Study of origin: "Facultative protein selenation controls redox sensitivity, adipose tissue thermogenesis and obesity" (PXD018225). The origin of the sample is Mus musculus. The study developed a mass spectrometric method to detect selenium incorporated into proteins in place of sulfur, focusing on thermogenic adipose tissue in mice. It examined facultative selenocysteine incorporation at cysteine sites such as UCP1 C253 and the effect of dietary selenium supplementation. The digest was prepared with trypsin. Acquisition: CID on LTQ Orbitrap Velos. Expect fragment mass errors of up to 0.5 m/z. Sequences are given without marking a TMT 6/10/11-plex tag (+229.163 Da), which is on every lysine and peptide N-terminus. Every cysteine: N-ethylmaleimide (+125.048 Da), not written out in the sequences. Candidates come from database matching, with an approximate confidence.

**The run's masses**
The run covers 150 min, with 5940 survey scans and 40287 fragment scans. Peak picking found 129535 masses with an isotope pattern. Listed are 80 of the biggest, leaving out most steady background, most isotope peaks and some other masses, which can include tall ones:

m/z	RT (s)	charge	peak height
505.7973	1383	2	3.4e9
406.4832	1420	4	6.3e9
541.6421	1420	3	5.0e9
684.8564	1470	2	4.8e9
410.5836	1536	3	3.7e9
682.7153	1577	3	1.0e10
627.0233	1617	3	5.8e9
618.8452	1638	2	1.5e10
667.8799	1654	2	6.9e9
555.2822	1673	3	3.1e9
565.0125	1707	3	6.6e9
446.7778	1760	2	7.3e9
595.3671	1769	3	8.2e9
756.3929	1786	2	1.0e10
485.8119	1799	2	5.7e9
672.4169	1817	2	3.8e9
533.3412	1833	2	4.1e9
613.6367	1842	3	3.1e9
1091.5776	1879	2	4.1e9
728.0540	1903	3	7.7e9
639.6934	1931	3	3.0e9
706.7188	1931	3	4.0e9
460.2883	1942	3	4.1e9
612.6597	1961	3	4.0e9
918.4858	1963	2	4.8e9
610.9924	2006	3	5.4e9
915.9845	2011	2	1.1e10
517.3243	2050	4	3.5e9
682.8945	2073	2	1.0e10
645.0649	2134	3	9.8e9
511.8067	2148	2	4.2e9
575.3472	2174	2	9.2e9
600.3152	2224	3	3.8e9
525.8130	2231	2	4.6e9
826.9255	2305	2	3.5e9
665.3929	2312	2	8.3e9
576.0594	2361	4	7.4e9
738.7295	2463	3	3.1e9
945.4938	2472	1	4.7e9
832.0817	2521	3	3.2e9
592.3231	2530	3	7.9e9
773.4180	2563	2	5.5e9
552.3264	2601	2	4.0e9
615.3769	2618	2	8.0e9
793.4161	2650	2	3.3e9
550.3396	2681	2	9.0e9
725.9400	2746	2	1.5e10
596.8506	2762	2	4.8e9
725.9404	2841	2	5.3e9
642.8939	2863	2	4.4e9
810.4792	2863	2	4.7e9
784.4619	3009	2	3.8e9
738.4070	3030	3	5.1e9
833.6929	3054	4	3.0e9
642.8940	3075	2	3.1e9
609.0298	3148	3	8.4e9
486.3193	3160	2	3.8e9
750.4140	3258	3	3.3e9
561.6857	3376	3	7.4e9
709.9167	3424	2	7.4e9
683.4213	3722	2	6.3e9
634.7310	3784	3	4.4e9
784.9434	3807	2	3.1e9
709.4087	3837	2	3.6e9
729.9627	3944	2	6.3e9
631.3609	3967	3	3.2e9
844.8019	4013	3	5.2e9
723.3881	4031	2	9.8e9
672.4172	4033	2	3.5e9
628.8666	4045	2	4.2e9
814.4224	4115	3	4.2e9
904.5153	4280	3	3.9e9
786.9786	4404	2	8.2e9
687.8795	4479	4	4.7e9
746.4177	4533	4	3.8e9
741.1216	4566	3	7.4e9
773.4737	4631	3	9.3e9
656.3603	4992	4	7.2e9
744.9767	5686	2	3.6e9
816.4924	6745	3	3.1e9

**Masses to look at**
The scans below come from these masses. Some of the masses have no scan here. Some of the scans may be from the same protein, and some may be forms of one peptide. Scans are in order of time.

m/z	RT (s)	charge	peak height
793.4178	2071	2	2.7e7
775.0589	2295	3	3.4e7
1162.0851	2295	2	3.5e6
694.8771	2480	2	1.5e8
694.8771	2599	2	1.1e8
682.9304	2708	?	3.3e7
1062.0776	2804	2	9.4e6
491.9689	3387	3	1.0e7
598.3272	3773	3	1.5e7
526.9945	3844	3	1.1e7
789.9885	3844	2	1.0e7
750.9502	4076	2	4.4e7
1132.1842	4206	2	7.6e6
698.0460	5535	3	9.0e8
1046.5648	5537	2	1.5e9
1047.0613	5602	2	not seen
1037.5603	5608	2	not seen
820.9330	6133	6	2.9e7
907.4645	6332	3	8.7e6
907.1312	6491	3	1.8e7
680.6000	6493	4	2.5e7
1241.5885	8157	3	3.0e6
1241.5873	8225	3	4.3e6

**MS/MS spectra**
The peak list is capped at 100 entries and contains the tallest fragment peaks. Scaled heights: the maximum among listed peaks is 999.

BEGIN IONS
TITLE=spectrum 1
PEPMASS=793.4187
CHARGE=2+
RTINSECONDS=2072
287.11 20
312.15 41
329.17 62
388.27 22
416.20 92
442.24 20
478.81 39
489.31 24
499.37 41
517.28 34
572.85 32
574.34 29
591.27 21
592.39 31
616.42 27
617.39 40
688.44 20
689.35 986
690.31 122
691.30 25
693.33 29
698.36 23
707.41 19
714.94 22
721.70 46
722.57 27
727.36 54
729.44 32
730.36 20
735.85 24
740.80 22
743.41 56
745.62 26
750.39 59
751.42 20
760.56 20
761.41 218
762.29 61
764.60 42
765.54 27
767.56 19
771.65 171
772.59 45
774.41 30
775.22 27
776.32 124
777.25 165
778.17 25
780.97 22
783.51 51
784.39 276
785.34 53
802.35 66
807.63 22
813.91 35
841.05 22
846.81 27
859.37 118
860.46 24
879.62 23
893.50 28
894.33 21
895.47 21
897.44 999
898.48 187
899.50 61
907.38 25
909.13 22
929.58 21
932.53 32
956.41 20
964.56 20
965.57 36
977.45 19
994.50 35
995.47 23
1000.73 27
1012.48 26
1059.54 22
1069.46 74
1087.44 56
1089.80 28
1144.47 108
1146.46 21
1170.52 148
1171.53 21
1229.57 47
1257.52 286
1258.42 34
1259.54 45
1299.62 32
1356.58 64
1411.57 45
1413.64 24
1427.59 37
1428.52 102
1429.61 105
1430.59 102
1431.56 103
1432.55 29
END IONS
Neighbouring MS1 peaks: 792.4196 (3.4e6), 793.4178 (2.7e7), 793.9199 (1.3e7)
Assigned peaks: 329.17 y3 +PGR | 442.24 y4 +L | 727.36 y7 +PMG | 897.44 y9 +IG | 1012.48 y10 +D | 1170.52 y12 +TG | 1299.62 y13 +E | 287.11 b1 +G | 416.20 b2 +E | 517.28 b3 +T | 574.34 b4 +G | 689.35 b5 +D | 802.35 b6 +I | 859.37 b7 +G | 956.41 b8 +P | 1087.44 b9 +M | 1144.47 b10 +G | 1257.52 b11 +L | 1411.57 b13 +PG | 312.15 y3-NH3 | 994.50 y10-H2O | 388.27 a2 | 489.31 a3 | 774.41 a6 | 1229.57 a11 | 784.39 y8 or b6-H2O | 690.31 b5 iso1 | 860.46 b7 iso1 | 898.48 y9 iso1 | 1171.53 y12 iso1 | 1258.42 b11 iso1
Interpretation: GETGDIGPMGLPGR
Confidence: firm, 99%

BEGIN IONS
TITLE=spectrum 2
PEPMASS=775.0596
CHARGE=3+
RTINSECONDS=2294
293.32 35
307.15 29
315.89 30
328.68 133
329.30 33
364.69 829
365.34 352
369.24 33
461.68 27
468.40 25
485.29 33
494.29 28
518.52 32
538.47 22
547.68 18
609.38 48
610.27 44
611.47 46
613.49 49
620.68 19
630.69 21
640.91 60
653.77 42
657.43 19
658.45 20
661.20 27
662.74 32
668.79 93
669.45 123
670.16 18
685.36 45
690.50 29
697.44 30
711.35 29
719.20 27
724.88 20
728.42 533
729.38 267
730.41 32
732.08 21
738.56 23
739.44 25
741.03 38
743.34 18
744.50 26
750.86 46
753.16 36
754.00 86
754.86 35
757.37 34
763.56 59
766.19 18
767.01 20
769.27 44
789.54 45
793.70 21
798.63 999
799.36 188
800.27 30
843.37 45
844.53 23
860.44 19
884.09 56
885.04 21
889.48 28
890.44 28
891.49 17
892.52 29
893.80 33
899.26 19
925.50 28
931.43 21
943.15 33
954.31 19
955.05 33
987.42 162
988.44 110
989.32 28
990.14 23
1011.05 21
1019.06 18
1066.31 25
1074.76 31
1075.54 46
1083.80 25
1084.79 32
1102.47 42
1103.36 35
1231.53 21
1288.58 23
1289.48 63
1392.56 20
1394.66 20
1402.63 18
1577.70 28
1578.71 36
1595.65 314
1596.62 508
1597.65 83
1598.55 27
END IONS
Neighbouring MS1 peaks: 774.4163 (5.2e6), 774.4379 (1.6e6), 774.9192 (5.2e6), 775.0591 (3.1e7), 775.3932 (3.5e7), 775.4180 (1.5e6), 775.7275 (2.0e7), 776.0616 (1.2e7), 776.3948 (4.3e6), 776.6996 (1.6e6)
Assigned peaks: 685.36 y5 | 843.37 y7 +SA | 987.42 y9 +GS | 494.29 y9++ | 1102.47 y10 +D | 1231.53 y11 +E | 1288.58 y12 +G | 1595.65 y15 +PPL | 798.63 y15++ | 485.29 b2 +RV | 613.49 b3 +Q | 307.15 b3++ | 728.42 b4 +D | 364.69 b4++ | 611.47 b9++ | 668.79 b10++ +D | 697.44 b11++ +G | 1577.70 y15-H2O | 1578.71 y15-NH3 | 711.35 b4-NH3 | 729.38 b4 iso1 | 844.53 y7 iso1 | 988.44 y9 iso1 | 1103.36 y10 iso1
Interpretation: RVQDPPLGEDGSSAFFSER
Confidence: firm, 99%

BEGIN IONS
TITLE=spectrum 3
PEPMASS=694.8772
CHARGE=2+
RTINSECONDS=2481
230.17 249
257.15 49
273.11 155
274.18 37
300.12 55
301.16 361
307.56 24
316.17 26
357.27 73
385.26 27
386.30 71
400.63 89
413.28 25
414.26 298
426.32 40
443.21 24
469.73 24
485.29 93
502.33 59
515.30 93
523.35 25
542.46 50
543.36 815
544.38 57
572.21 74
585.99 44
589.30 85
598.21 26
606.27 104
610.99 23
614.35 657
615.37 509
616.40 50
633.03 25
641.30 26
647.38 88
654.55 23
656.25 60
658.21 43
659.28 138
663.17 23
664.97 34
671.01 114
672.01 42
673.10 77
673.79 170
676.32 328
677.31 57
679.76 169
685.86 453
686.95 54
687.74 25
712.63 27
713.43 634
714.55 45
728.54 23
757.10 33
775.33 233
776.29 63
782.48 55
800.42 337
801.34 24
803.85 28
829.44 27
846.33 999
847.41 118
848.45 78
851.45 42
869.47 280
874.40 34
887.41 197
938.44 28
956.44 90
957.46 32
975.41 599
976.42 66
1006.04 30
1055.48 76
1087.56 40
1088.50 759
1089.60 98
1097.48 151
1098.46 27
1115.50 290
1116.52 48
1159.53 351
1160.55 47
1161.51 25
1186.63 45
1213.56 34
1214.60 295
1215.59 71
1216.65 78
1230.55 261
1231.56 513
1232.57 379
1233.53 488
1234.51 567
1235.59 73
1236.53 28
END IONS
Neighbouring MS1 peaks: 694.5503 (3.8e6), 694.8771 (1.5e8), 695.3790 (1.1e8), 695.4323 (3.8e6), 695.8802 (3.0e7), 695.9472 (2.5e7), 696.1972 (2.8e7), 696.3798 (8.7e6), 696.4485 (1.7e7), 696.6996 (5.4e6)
Assigned peaks: 274.18 y2 +VR | 502.33 y3 +C | 589.30 y4 +S | 676.32 y5 +S | 775.33 y6 +V | 846.33 y7 +A | 975.41 y8 +E | 1088.50 y9 +L | 301.16 b1 +A | 414.26 b2 +L | 543.36 b3 +E | 614.35 b4 +A | 713.43 b5 +V | 800.42 b6 +S | 887.41 b7 +S | 1115.50 b8 +C | 1214.60 b9 +V | 257.15 y2-NH3 | 572.21 y4-NH3 | 658.21 y5-H2O | 659.28 y5-NH3 | 829.44 y7-NH3 | 782.48 b6-H2O | 869.47 b7-H2O | 1097.48 b8-H2O | 273.11 a1 | 386.30 a2 | 515.30 a3 | 1087.56 a8 | 1186.63 a9 | 685.86 parent-H2O++ | 544.38 b3 iso1 | 677.31 y5 iso1 | 714.55 b5 iso1 | 776.29 y6 iso1 | 801.34 b6 iso1 | 847.41 y7 iso1 | 976.42 y8 iso1 | 1089.60 y9 iso1 | 1098.46 b8-H2O iso1 | 1116.52 b8 iso1 | 1215.59 b9 iso1
Interpretation: ALEAVSSCVR
Confidence: firm, 99%

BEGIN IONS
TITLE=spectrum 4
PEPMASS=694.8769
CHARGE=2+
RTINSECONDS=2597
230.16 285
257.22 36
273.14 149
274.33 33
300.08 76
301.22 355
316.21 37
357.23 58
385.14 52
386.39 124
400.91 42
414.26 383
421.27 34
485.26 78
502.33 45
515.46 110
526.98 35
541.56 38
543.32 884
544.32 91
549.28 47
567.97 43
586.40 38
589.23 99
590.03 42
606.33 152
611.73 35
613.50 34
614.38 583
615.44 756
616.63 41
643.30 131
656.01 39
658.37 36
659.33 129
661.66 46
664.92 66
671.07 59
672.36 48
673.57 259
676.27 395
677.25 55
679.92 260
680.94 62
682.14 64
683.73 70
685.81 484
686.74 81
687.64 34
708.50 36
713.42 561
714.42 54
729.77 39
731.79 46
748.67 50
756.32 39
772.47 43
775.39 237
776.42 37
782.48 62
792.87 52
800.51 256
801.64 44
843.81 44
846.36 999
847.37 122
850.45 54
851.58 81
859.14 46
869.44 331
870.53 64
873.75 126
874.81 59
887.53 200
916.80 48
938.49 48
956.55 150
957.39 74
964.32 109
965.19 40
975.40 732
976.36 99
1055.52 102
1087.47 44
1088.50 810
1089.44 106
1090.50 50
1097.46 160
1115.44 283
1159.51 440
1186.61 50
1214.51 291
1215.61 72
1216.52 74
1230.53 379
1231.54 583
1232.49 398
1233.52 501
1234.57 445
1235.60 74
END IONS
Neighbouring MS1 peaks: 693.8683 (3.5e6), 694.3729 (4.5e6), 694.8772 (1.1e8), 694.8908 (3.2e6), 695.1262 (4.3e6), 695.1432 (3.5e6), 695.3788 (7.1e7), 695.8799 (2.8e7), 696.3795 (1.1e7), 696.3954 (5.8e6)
Same precursor as scan 3, but 2 min later. Recurring here: scan 3's b9, y3, y4, y5, y6, y7, y8 and y9.
Assigned peaks: 502.33 y3 +CVR | 589.23 y4 +S | 676.27 y5 +S | 775.39 y6 +V | 846.36 y7 +A | 975.40 y8 +E | 1088.50 y9 +L | 301.22 b1 +A | 414.26 b2 +L | 543.32 b3 +E | 614.38 b4 +A | 713.42 b5 +V | 800.51 b6 +S | 887.53 b7 +S | 1115.44 b8 +C | 1214.51 b9 +V | 257.22 y2-NH3 | 485.26 y3-NH3 | 659.33 y5-NH3 | 782.48 b6-H2O | 869.44 b7-H2O | 1097.46 b8-H2O | 273.14 a1 | 386.39 a2 | 515.46 a3 | 586.40 a4 | 772.47 a6 | 1186.61 a9 | 685.81 parent-H2O++ | 544.32 b3 iso1 | 677.25 y5 iso1 | 714.42 b5 iso1 | 776.42 y6 iso1 | 801.64 b6 iso1 | 847.37 y7 iso1 | 870.53 b7-H2O iso1 | 976.36 y8 iso1 | 1089.44 y9 iso1 | 1215.61 b9 iso1
Interpretation: ALEAVSSCVR
Confidence: firm, 99%

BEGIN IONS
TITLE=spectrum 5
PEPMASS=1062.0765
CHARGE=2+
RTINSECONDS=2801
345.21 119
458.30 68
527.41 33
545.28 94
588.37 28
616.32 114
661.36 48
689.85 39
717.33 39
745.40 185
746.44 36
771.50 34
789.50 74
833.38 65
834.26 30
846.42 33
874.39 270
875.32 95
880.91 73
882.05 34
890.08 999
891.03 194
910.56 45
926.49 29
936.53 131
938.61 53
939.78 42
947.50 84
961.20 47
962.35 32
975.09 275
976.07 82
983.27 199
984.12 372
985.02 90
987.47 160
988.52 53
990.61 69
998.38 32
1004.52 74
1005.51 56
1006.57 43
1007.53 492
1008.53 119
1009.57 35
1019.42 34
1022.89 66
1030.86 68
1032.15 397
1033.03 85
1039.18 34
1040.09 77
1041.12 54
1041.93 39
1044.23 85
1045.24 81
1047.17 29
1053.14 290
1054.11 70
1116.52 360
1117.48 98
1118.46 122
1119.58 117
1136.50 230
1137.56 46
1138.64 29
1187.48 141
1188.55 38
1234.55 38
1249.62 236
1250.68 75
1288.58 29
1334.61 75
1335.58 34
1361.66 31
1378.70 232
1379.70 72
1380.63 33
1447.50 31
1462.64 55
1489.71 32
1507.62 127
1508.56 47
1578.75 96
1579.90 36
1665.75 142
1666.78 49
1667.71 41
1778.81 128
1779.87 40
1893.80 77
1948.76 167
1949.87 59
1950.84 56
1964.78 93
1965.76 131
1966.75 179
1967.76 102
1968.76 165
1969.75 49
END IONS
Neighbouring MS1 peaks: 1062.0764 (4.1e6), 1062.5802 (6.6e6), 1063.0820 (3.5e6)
Assigned peaks: 661.36 y3 +KER | 789.50 y4 +Q | 936.53 y5 +F | 1007.53 y6 +A | 1136.50 y7 +E | 1249.62 y8 +L | 1378.70 y9 +E | 689.85 y9++ | 1507.62 y10 +E | 1578.75 y11 +A | 1665.75 y12 +S | 833.38 y12++ | 1778.81 y13 +L | 890.08 y13++ | 345.21 b1 +D | 458.30 b2 +L | 545.28 b3 +S | 616.32 b4 +A | 745.40 b5 +E | 874.39 b6 +E | 987.47 b7 +L | 1116.52 b8 +E | 1187.48 b9 +A | 1334.61 b10 +F | 1462.64 b11 +Q | 975.09 b13++ +KE | 771.50 y4-H2O | 1118.46 y7-H2O | 1361.66 y9-NH3 | 1489.71 y10-H2O | 588.37 a4 | 717.33 a5 | 846.42 a6 | 1053.14 parent-H2O++ | 746.44 b5 iso1 | 875.32 b6 iso1 | 988.52 b7 iso1 | 1008.53 y6 iso1 | 1117.48 b8 iso1 | 1137.56 y7 iso1 | 1188.55 b9 iso1 | 1250.68 y8 iso1 | 1335.58 b10 iso1 | 1379.70 y9 iso1 | 1508.56 y10 iso1 | 1579.90 y11 iso1 | 1666.78 y12 iso1 | 1779.87 y13 iso1
Interpretation: DLSAEELEAFQKER
Confidence: firm, 99%

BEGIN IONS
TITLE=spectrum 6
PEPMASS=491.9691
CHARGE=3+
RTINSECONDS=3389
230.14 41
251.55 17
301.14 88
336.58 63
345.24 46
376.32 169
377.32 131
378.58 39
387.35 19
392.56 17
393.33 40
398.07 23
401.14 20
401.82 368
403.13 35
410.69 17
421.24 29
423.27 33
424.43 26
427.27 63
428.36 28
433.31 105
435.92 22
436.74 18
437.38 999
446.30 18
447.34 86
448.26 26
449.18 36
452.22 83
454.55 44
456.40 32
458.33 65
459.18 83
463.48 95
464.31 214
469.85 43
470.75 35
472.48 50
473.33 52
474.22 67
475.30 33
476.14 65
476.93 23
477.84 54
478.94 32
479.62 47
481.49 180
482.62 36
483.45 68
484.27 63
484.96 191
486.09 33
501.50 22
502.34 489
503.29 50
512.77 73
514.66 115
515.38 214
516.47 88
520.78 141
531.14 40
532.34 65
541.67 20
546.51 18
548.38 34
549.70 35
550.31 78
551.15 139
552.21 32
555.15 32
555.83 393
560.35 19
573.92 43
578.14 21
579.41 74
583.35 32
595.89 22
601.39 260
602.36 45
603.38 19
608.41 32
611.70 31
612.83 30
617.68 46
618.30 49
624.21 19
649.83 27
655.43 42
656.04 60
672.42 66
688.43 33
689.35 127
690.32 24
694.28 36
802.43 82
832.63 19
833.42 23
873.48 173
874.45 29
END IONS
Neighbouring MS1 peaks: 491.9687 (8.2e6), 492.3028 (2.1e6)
Assigned peaks: -
Interpretation: unidentified

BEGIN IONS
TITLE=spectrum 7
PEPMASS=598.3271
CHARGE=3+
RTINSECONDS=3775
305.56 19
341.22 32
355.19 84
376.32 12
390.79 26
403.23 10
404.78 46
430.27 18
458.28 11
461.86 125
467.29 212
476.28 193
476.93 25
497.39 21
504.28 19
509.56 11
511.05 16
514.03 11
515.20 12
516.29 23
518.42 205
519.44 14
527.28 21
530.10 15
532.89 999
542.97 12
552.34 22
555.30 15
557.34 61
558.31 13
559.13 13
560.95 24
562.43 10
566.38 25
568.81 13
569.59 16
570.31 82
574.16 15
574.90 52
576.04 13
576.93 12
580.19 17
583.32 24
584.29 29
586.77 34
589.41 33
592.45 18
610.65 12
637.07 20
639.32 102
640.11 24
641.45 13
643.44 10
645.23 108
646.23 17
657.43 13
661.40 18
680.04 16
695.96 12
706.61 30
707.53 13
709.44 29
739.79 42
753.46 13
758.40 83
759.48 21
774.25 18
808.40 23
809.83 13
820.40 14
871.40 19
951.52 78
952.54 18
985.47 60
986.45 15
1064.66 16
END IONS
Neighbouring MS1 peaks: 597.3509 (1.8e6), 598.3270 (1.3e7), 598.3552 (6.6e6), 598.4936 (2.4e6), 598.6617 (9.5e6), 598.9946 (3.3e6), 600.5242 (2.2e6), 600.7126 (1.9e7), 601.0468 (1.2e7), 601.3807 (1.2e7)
Assigned peaks: 516.29 y3 +ICR | 645.23 y4 +E | 758.40 y5 +I | 985.47 y7 +NL | 709.44 b4 | 355.19 b4++ | 808.40 b5 +V | 404.78 b5++ | 461.86 b6++ +N | 518.42 b7++ +L | 574.90 b8++ +I | 639.32 b9++ +E | 583.32 y9-H2O++ | 646.23 y4 iso1 | 759.48 y5 iso1 | 986.45 y7 iso1
Interpretation: HENVVNLIEICR
Confidence: firm, 99%

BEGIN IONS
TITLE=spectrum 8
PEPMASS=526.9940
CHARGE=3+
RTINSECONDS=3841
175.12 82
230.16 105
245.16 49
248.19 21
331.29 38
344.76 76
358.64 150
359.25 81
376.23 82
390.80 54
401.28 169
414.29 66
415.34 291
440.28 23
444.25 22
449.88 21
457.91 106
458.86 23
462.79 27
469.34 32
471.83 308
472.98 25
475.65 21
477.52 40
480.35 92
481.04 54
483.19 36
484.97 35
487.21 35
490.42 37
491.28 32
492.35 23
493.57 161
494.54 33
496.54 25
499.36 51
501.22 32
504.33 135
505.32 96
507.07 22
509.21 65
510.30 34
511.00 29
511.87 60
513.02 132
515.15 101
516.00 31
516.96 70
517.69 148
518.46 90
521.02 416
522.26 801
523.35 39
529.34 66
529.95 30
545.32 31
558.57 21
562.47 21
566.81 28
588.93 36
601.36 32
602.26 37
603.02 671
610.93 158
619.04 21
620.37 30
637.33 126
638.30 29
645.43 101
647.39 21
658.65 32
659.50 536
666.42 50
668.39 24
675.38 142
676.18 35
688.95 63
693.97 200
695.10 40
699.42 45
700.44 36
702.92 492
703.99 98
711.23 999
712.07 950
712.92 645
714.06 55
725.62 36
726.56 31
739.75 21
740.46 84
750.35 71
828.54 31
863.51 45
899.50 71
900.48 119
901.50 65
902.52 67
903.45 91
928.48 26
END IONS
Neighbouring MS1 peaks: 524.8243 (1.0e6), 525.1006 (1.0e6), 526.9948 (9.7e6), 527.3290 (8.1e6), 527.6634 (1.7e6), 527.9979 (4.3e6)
Assigned peaks: 175.12 y1 +R | 522.26 y4 +FLS | 637.33 y5 +D | 750.35 y6 +L | 863.51 y7 +L | 610.93 y8++ +K | 359.25 b1 +E | 358.64 b2++ +K | 415.34 b3++ +L | 471.83 b4++ +L | 603.02 b6++ +DF | 659.50 b7++ +L | 702.92 b8++ +S | 504.33 y4-H2O | 693.97 b8-H2O++ | 521.02 parent-H2O+++ | 523.35 y4 iso1 | 638.30 y5 iso1
Interpretation: EKLLDFLSR
Confidence: firm, 99%

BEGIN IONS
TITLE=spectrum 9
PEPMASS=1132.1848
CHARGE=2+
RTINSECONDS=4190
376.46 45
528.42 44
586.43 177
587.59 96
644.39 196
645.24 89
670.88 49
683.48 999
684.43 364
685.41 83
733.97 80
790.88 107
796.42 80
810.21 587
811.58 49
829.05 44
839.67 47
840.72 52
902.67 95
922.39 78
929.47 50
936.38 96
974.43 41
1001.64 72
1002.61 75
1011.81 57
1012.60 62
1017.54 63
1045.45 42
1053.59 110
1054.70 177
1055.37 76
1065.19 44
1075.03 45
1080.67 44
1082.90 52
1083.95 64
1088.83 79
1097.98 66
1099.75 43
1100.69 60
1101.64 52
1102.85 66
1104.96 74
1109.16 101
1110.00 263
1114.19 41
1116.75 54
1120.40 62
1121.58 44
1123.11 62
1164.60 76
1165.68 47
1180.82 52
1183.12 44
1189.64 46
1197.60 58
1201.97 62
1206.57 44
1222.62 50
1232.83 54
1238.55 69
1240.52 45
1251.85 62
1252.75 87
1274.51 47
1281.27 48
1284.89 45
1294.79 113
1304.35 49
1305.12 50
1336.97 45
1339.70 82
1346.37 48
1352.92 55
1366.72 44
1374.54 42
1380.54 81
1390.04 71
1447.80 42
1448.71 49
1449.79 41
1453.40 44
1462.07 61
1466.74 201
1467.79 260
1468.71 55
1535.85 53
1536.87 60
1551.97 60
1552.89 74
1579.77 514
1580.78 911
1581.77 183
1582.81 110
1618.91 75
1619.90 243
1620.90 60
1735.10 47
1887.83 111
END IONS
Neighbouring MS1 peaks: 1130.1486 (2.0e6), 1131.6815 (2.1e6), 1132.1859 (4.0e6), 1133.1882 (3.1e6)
Assigned peaks: 586.43 y3 +PLK | 683.48 y4 +P | 796.42 y5 +L | 1618.91 y10 | 810.21 y10++ | 644.39 b3 +WID | 1001.64 b4 +K | 1164.60 b5 +Y | 1251.85 b6 +S | 1466.74 b8 +SQ | 1579.77 b9 +L | 1080.67 y8-H2O | 1448.71 b8-H2O | 645.24 b3 iso1 | 684.43 y4 iso1 | 1165.68 b5 iso1
Interpretation: WIDKYSSQLPPLK picked at isotope +1
Confidence: good, 95%

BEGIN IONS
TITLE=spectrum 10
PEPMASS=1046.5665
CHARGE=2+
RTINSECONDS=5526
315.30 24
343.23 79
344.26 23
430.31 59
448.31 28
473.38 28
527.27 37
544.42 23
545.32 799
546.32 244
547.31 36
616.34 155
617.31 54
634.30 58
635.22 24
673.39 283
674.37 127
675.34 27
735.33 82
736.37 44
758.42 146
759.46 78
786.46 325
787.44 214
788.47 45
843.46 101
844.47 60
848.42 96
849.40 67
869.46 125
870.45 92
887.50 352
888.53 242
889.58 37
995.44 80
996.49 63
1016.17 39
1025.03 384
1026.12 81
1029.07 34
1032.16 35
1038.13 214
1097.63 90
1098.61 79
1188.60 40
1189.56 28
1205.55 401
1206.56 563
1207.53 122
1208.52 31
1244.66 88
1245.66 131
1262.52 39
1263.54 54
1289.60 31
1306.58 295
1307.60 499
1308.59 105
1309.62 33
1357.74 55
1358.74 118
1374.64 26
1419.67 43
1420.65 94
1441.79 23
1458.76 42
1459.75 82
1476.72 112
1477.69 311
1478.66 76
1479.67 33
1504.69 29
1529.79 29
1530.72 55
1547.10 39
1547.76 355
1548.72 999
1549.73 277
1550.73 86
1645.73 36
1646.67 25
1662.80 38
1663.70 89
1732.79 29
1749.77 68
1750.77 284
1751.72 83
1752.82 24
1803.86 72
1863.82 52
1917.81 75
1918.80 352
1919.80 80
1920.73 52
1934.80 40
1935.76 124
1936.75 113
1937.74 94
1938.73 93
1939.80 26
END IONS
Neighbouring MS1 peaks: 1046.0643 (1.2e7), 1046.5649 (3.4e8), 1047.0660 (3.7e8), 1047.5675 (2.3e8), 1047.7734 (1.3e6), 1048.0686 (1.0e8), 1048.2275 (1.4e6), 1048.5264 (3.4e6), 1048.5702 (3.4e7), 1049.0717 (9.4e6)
Assigned peaks: 634.30 y5 | 735.33 y6 +T | 848.42 y7 +L | 995.44 y8 +F | 1205.55 y10 +PL | 1306.58 y11 +T | 1419.67 y12 +I | 1476.72 y13 +G | 1547.76 y14 +A | 1662.80 y15 +D | 1749.77 y16 +S | 343.23 b1 +L | 430.31 b2 +S | 545.32 b3 +D | 616.34 b4 +A | 673.39 b5 +G | 786.46 b6 +I | 887.50 b7 +T | 1097.63 b9 +PL | 1244.66 b10 +F | 1357.74 b11 +L | 1188.60 y10-NH3 | 1289.60 y11-NH3 | 1459.75 y13-NH3 | 1529.79 y14-H2O | 1530.72 y14-NH3 | 1645.73 y15-NH3 | 1732.79 y16-NH3 | 527.27 b3-H2O | 869.46 b7-H2O | 1441.79 b12-NH3 | 315.30 a1 | 758.42 a6 | 546.32 b3 iso1 | 635.22 y5 iso1 | 674.37 b5 iso1 | 736.37 y6 iso1 | 787.44 b6 iso1 | 849.40 y7 iso1 | 888.53 b7 iso1 | 996.49 y8 iso1 | 1098.61 b9 iso1 | 1189.56 y10-NH3 iso1 | 1646.67 y15-NH3 iso1
Interpretation: LSDAGITPLFLTSQEDR
Confidence: firm, 99%

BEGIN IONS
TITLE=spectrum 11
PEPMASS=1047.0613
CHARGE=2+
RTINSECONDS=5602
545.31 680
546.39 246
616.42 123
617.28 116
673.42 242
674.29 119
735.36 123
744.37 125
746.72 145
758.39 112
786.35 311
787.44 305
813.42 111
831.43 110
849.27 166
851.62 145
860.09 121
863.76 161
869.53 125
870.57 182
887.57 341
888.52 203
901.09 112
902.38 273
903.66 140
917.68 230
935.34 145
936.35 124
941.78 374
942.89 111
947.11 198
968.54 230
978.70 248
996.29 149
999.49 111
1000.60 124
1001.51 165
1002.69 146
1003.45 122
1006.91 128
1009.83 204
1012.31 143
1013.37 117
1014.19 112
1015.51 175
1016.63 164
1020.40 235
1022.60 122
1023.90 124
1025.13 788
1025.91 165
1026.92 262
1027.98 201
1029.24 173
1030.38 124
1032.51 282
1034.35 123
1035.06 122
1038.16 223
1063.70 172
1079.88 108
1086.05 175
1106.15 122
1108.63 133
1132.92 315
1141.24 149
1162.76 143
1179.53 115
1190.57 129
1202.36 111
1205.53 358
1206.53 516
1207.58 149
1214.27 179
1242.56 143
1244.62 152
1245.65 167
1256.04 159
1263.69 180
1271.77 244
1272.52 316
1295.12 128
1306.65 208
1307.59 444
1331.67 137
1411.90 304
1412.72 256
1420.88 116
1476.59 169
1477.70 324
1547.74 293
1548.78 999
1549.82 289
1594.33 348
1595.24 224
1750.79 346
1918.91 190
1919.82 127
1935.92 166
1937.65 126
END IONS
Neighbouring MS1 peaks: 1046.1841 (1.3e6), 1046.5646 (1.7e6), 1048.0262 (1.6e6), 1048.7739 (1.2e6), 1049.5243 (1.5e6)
Against scan 10, this peptide measures about 0.99 Da heavier. Shared peaks include scan 10's b3, b4, b5, b6, b7 and b10.
Assigned peaks: 849.27 y7 | 996.29 y8 +F | 1206.53 y10 +PL | 1307.59 y11 +T | 1477.70 y13 +GI | 1548.78 y14 +A | 1750.79 y16 +SD | 545.31 b3 +LSD | 616.42 b4 +A | 673.42 b5 +G | 786.35 b6 +I | 887.57 b7 +T | 1244.62 b10 +PLF | 1918.91 b16 | 869.53 b7-H2O | 758.39 a6 | 1038.16 parent-H2O++ | 546.39 b3 iso1 | 674.29 b5 iso1 | 888.52 b7 iso1 | 1207.58 y10 iso1 | 1549.82 y14 iso1 | 1919.82 b16 iso1
Interpretation: LSDAGITPLFLTSQ(+0.98)EDR
Confidence: fair, 70%

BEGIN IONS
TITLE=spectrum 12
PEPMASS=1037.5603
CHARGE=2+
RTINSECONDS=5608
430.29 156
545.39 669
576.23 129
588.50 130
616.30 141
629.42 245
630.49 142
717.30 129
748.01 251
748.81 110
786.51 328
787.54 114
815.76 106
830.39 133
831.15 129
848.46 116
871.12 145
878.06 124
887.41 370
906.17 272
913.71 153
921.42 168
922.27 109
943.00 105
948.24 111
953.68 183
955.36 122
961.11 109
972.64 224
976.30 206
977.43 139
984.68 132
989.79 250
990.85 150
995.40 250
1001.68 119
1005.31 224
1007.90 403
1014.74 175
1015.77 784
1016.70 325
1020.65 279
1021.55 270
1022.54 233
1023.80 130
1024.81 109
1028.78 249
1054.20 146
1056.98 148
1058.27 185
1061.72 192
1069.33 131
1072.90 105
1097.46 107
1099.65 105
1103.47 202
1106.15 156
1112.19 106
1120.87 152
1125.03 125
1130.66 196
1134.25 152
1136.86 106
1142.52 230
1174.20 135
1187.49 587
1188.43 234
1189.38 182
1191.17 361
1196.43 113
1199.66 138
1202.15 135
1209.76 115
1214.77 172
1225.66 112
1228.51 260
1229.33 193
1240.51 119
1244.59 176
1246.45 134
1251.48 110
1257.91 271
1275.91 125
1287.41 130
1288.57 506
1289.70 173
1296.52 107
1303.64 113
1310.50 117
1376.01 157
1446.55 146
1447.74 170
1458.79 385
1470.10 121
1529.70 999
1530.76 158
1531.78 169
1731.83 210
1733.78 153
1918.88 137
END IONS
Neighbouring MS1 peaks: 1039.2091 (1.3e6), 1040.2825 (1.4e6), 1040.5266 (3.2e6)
Assigned peaks: 717.30 y6 | 830.39 y7 +L | 977.43 y8 +F | 1187.49 y10 +PL | 1288.57 y11 +T | 1458.79 y13 +GI | 1529.70 y14 +A | 1731.83 y16 +SD | 430.29 b2 +LS | 616.30 b4 +DA | 786.51 b6 +GI | 887.41 b7 +T | 1244.59 b10 +PLF | 787.54 b6 iso1 | 1188.43 y10 iso1 | 1289.70 y11 iso1 | 1530.76 y14 iso1
Interpretation: LSDAGITPLFLT(-18.01)SQEDR
Confidence: speculative, 30%
Other candidates: LSDAGITPLFLTSQED(-18.01)R (speculative, 30%); LSDAGITPLFLTS(-18.01)QEDR (speculative, 15%); LSDAGITPLFLTSQE(-18.01)DR (speculative, 15%)
Same sequence; the site is what is uncertain.

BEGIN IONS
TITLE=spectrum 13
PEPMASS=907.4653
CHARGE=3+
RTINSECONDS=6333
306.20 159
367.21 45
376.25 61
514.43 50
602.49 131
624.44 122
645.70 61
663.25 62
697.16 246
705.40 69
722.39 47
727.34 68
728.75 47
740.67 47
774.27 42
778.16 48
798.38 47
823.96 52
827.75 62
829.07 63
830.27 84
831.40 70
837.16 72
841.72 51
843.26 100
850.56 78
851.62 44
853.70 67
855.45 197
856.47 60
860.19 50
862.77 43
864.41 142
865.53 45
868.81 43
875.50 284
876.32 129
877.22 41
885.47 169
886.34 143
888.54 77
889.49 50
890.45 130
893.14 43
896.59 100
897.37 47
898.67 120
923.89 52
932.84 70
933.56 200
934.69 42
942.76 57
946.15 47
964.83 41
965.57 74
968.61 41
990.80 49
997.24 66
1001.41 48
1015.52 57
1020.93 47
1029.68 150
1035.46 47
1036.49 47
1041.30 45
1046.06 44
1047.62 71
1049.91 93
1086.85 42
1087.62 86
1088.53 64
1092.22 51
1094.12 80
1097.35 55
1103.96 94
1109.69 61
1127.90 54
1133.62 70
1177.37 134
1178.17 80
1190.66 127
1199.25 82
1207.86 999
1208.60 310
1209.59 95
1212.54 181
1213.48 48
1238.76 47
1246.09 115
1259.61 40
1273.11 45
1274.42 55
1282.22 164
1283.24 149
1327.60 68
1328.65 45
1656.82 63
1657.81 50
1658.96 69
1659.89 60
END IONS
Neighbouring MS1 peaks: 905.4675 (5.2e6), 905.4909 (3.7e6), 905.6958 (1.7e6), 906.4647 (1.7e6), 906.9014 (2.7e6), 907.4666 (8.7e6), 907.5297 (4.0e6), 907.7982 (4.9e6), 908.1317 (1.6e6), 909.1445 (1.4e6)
Assigned peaks: 306.20 y2 +MR | 1035.46 y8 | 697.16 y9++ +K | 1103.96 y15++ | 1177.37 y16++ +F | 367.21 b1 +H | 514.43 b2 +F | 855.45 b5 +ILD | 1212.54 b7 +EC | 1327.60 b8 +D | 1029.68 b12++ | 1207.86 b15++ +QLD | 1273.11 b16++ +M | 774.27 y6-NH3 | 722.39 b4-H2O | 843.26 b9++ or b16-H2O+++ | 856.47 b5 iso1 | 1213.48 b7 iso1 | 1328.65 b8 iso1
Interpretation: HFILDECDKMLEQLDMR picked at isotope +1
Confidence: fair, 80%
Other candidates: HFILDECDKMLEQ(+0.98)LDMR (speculative, 15%)
The 1 Da shift has two readings: isotope or deamidation.

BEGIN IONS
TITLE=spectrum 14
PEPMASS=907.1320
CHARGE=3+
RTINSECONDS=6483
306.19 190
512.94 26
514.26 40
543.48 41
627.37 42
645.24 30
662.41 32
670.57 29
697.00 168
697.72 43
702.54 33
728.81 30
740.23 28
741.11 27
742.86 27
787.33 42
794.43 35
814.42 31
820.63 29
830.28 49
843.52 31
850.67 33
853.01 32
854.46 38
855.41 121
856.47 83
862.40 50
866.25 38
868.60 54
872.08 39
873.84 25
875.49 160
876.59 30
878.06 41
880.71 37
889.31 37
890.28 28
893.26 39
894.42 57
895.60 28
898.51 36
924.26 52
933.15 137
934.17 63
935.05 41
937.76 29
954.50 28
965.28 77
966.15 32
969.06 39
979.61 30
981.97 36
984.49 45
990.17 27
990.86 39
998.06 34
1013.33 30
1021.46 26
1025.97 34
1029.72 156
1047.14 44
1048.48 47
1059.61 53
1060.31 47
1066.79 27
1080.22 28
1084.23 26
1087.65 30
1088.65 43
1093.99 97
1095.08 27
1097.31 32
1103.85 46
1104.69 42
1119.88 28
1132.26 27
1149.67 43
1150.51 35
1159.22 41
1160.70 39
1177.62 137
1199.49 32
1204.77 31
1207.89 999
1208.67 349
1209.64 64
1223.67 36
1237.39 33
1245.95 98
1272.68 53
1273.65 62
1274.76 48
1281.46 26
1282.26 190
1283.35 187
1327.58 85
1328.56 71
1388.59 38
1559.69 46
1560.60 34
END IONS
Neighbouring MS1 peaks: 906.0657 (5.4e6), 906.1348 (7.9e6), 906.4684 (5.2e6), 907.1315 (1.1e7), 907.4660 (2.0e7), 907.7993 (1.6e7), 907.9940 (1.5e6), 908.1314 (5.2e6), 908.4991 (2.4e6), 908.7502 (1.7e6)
Assigned peaks: 306.19 y2 +MR | 662.41 y5 +QLD | 697.00 y9++ | 933.15 y12++ +ECD | 1047.14 y14++ +LD | 514.26 b2 +HF | 627.37 b3 +I | 855.41 b5 +LD | 984.49 b6 +E | 1327.58 b8 +CD | 1029.72 b12++ | 1093.99 b13++ +Q | 1207.89 b15++ +LD | 856.47 b5 iso1 | 1328.56 b8 iso1
Interpretation: HFILDECDKMLEQLDMR
Confidence: firm, 99%

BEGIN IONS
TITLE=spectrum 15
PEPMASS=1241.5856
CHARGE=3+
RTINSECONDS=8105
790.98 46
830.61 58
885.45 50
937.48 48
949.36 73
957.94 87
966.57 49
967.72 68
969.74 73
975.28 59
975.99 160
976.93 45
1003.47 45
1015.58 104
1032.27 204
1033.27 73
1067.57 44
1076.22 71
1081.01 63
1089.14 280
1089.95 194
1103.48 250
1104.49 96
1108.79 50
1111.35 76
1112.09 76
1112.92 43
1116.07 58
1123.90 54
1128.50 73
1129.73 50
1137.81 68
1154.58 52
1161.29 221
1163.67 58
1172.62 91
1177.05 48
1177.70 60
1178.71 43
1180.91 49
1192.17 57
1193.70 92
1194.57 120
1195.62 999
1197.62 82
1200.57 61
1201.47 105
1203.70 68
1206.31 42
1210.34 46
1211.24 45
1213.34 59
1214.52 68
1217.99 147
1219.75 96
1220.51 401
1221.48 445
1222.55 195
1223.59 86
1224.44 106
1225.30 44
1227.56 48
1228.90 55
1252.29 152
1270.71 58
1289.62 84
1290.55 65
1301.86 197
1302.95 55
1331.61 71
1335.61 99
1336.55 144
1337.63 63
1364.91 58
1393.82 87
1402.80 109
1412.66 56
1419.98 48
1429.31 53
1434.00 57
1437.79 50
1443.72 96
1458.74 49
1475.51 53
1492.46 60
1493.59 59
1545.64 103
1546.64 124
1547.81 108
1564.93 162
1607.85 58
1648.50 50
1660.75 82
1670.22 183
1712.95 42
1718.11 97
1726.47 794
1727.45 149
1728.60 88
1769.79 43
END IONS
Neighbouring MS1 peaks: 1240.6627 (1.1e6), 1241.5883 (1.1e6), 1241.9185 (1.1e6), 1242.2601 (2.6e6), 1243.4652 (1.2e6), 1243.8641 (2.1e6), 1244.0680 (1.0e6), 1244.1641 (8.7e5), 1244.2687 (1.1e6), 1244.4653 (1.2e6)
Assigned peaks: 937.48 y7 | 1220.51 y10 +PGE | 1335.61 y11 +D | 1545.64 y13 +PL | 830.61 y14++ +N | 1201.47 b8 | 1607.85 b11 +YEN | 975.99 b13++ +CD | 1032.27 b14++ +I | 1194.57 b17++ +NPL | 1252.29 b18++ +D | 1393.82 b21++ +PGE | 1564.93 b23++ +CN | 1726.47 b26++ +PLI | 1660.75 b25-H2O++
Interpretation: HLWN(+0.98)GTFDYENCDINPLDPGECNPLIPR
Confidence: tentative, 45%
Other candidates: HLWNGTFDYEN(+0.98)CDINPLDPGECNPLIPR (speculative, 20%); HLWNGTFDYENCDIN(+0.98)PLDPGECNPLIPR (speculative, 5%)
Same sequence; the site is what is uncertain.

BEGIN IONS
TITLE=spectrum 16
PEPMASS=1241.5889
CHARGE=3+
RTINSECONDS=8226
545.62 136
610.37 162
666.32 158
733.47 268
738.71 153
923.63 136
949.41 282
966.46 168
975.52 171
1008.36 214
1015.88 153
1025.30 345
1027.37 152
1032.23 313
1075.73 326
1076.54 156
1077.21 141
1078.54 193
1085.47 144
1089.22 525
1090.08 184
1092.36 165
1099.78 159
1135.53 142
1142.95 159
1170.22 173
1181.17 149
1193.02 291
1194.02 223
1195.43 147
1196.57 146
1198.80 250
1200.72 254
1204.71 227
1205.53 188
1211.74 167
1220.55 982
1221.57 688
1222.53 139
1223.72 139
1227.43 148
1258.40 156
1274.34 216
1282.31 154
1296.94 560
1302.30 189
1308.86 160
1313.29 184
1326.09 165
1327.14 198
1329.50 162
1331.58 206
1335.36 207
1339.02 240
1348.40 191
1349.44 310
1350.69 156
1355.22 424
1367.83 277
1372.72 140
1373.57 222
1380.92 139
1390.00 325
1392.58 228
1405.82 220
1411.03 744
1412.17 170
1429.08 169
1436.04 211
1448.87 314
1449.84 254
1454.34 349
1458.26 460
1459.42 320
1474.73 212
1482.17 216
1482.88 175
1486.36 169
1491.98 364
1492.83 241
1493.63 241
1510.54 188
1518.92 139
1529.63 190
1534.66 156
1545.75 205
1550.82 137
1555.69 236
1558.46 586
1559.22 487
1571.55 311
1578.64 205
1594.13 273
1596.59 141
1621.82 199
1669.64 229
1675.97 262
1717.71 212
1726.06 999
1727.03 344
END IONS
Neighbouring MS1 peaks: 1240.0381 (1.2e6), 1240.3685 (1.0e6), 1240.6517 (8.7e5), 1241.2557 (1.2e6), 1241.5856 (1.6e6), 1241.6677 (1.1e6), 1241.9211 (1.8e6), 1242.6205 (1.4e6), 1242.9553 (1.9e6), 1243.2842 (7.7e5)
Assigned peaks: 1220.55 y10 | 1448.87 y12 +LD | 1545.75 y13 +P | 1392.58 y22++ | 1621.82 y26++ | 666.32 b3 +HLW | 1085.47 b7 | 1200.72 b8 +D | 975.52 b13++ | 1032.23 b14++ +I | 1089.22 b15++ +N | 1726.06 b26++ | 1474.73 b10-H2O | 1221.57 y10 iso1 | 1449.84 y12 iso1
Interpretation: HLWNGTFDYENCDINPLDPGECNPLIPR picked at isotope +1
Confidence: firm, 98%

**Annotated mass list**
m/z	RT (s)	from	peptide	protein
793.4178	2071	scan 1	GETGDIGPMGLPGR	Col6a3
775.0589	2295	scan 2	RVQDPPLGEDGSSAFFSER	Svil
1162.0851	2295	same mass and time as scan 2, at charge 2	RVQDPPLGEDGSSAFFSER	Svil
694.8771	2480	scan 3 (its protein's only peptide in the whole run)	ALEAVSSCVR	Mars2 (rests on one peptide)
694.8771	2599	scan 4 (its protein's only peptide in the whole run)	ALEAVSSCVR	Mars2 (rests on one peptide)
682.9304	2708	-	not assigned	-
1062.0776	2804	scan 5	DLSAEELEAFQKER	Mrpl11
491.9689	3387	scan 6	not assigned	-
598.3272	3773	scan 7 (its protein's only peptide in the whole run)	HENVVNLIEICR	Cdk9 (rests on one peptide)
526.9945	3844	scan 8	EKLLDFLSR	Col6a3
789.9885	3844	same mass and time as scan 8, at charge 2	EKLLDFLSR	Col6a3
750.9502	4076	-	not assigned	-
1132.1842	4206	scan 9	WIDKYSSQLPPLK picked at isotope +1	Mmab
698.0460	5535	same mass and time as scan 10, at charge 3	LSDAGITPLFLTSQEDR	Col6a3
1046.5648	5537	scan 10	LSDAGITPLFLTSQEDR	Col6a3
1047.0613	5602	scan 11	LSDAGITPLFLTSQ(+0.98)EDR (uncertain)	Col6a3, if the peptide is right
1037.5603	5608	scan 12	LSDAGITPLFLT(-18.01)SQEDR (site uncertain)	Col6a3
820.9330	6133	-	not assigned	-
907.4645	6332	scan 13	HFILDECDKMLEQLDMR picked at isotope +1 (uncertain)	Ddx39b
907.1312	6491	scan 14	HFILDECDKMLEQLDMR	Ddx39b
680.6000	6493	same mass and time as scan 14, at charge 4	HFILDECDKMLEQLDMR	Ddx39b
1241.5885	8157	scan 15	HLWN(+0.98)GTFDYENCDINPLDPGECNPLIPR (only a guess)	Svil, if the peptide is right
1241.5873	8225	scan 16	HLWNGTFDYENCDINPLDPGECNPLIPR picked at isotope +1	Svil

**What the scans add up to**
- Scans 1, 8, 10 and 12: 3 peptides of Collagen alpha-3(VI) chain (Col6a3, E9PWQ3). These scans cover residues 2168-2181, 2530-2546 and 2693-2701 of its 3284 residues. Scan 11 may belong here too.
- Scans 2 and 16: 2 peptides of Supervillin (Svil, Q8K4L3). These scans cover residues 199-217 and 1581-1608 of its 2170 residues. Scan 15 may belong here too.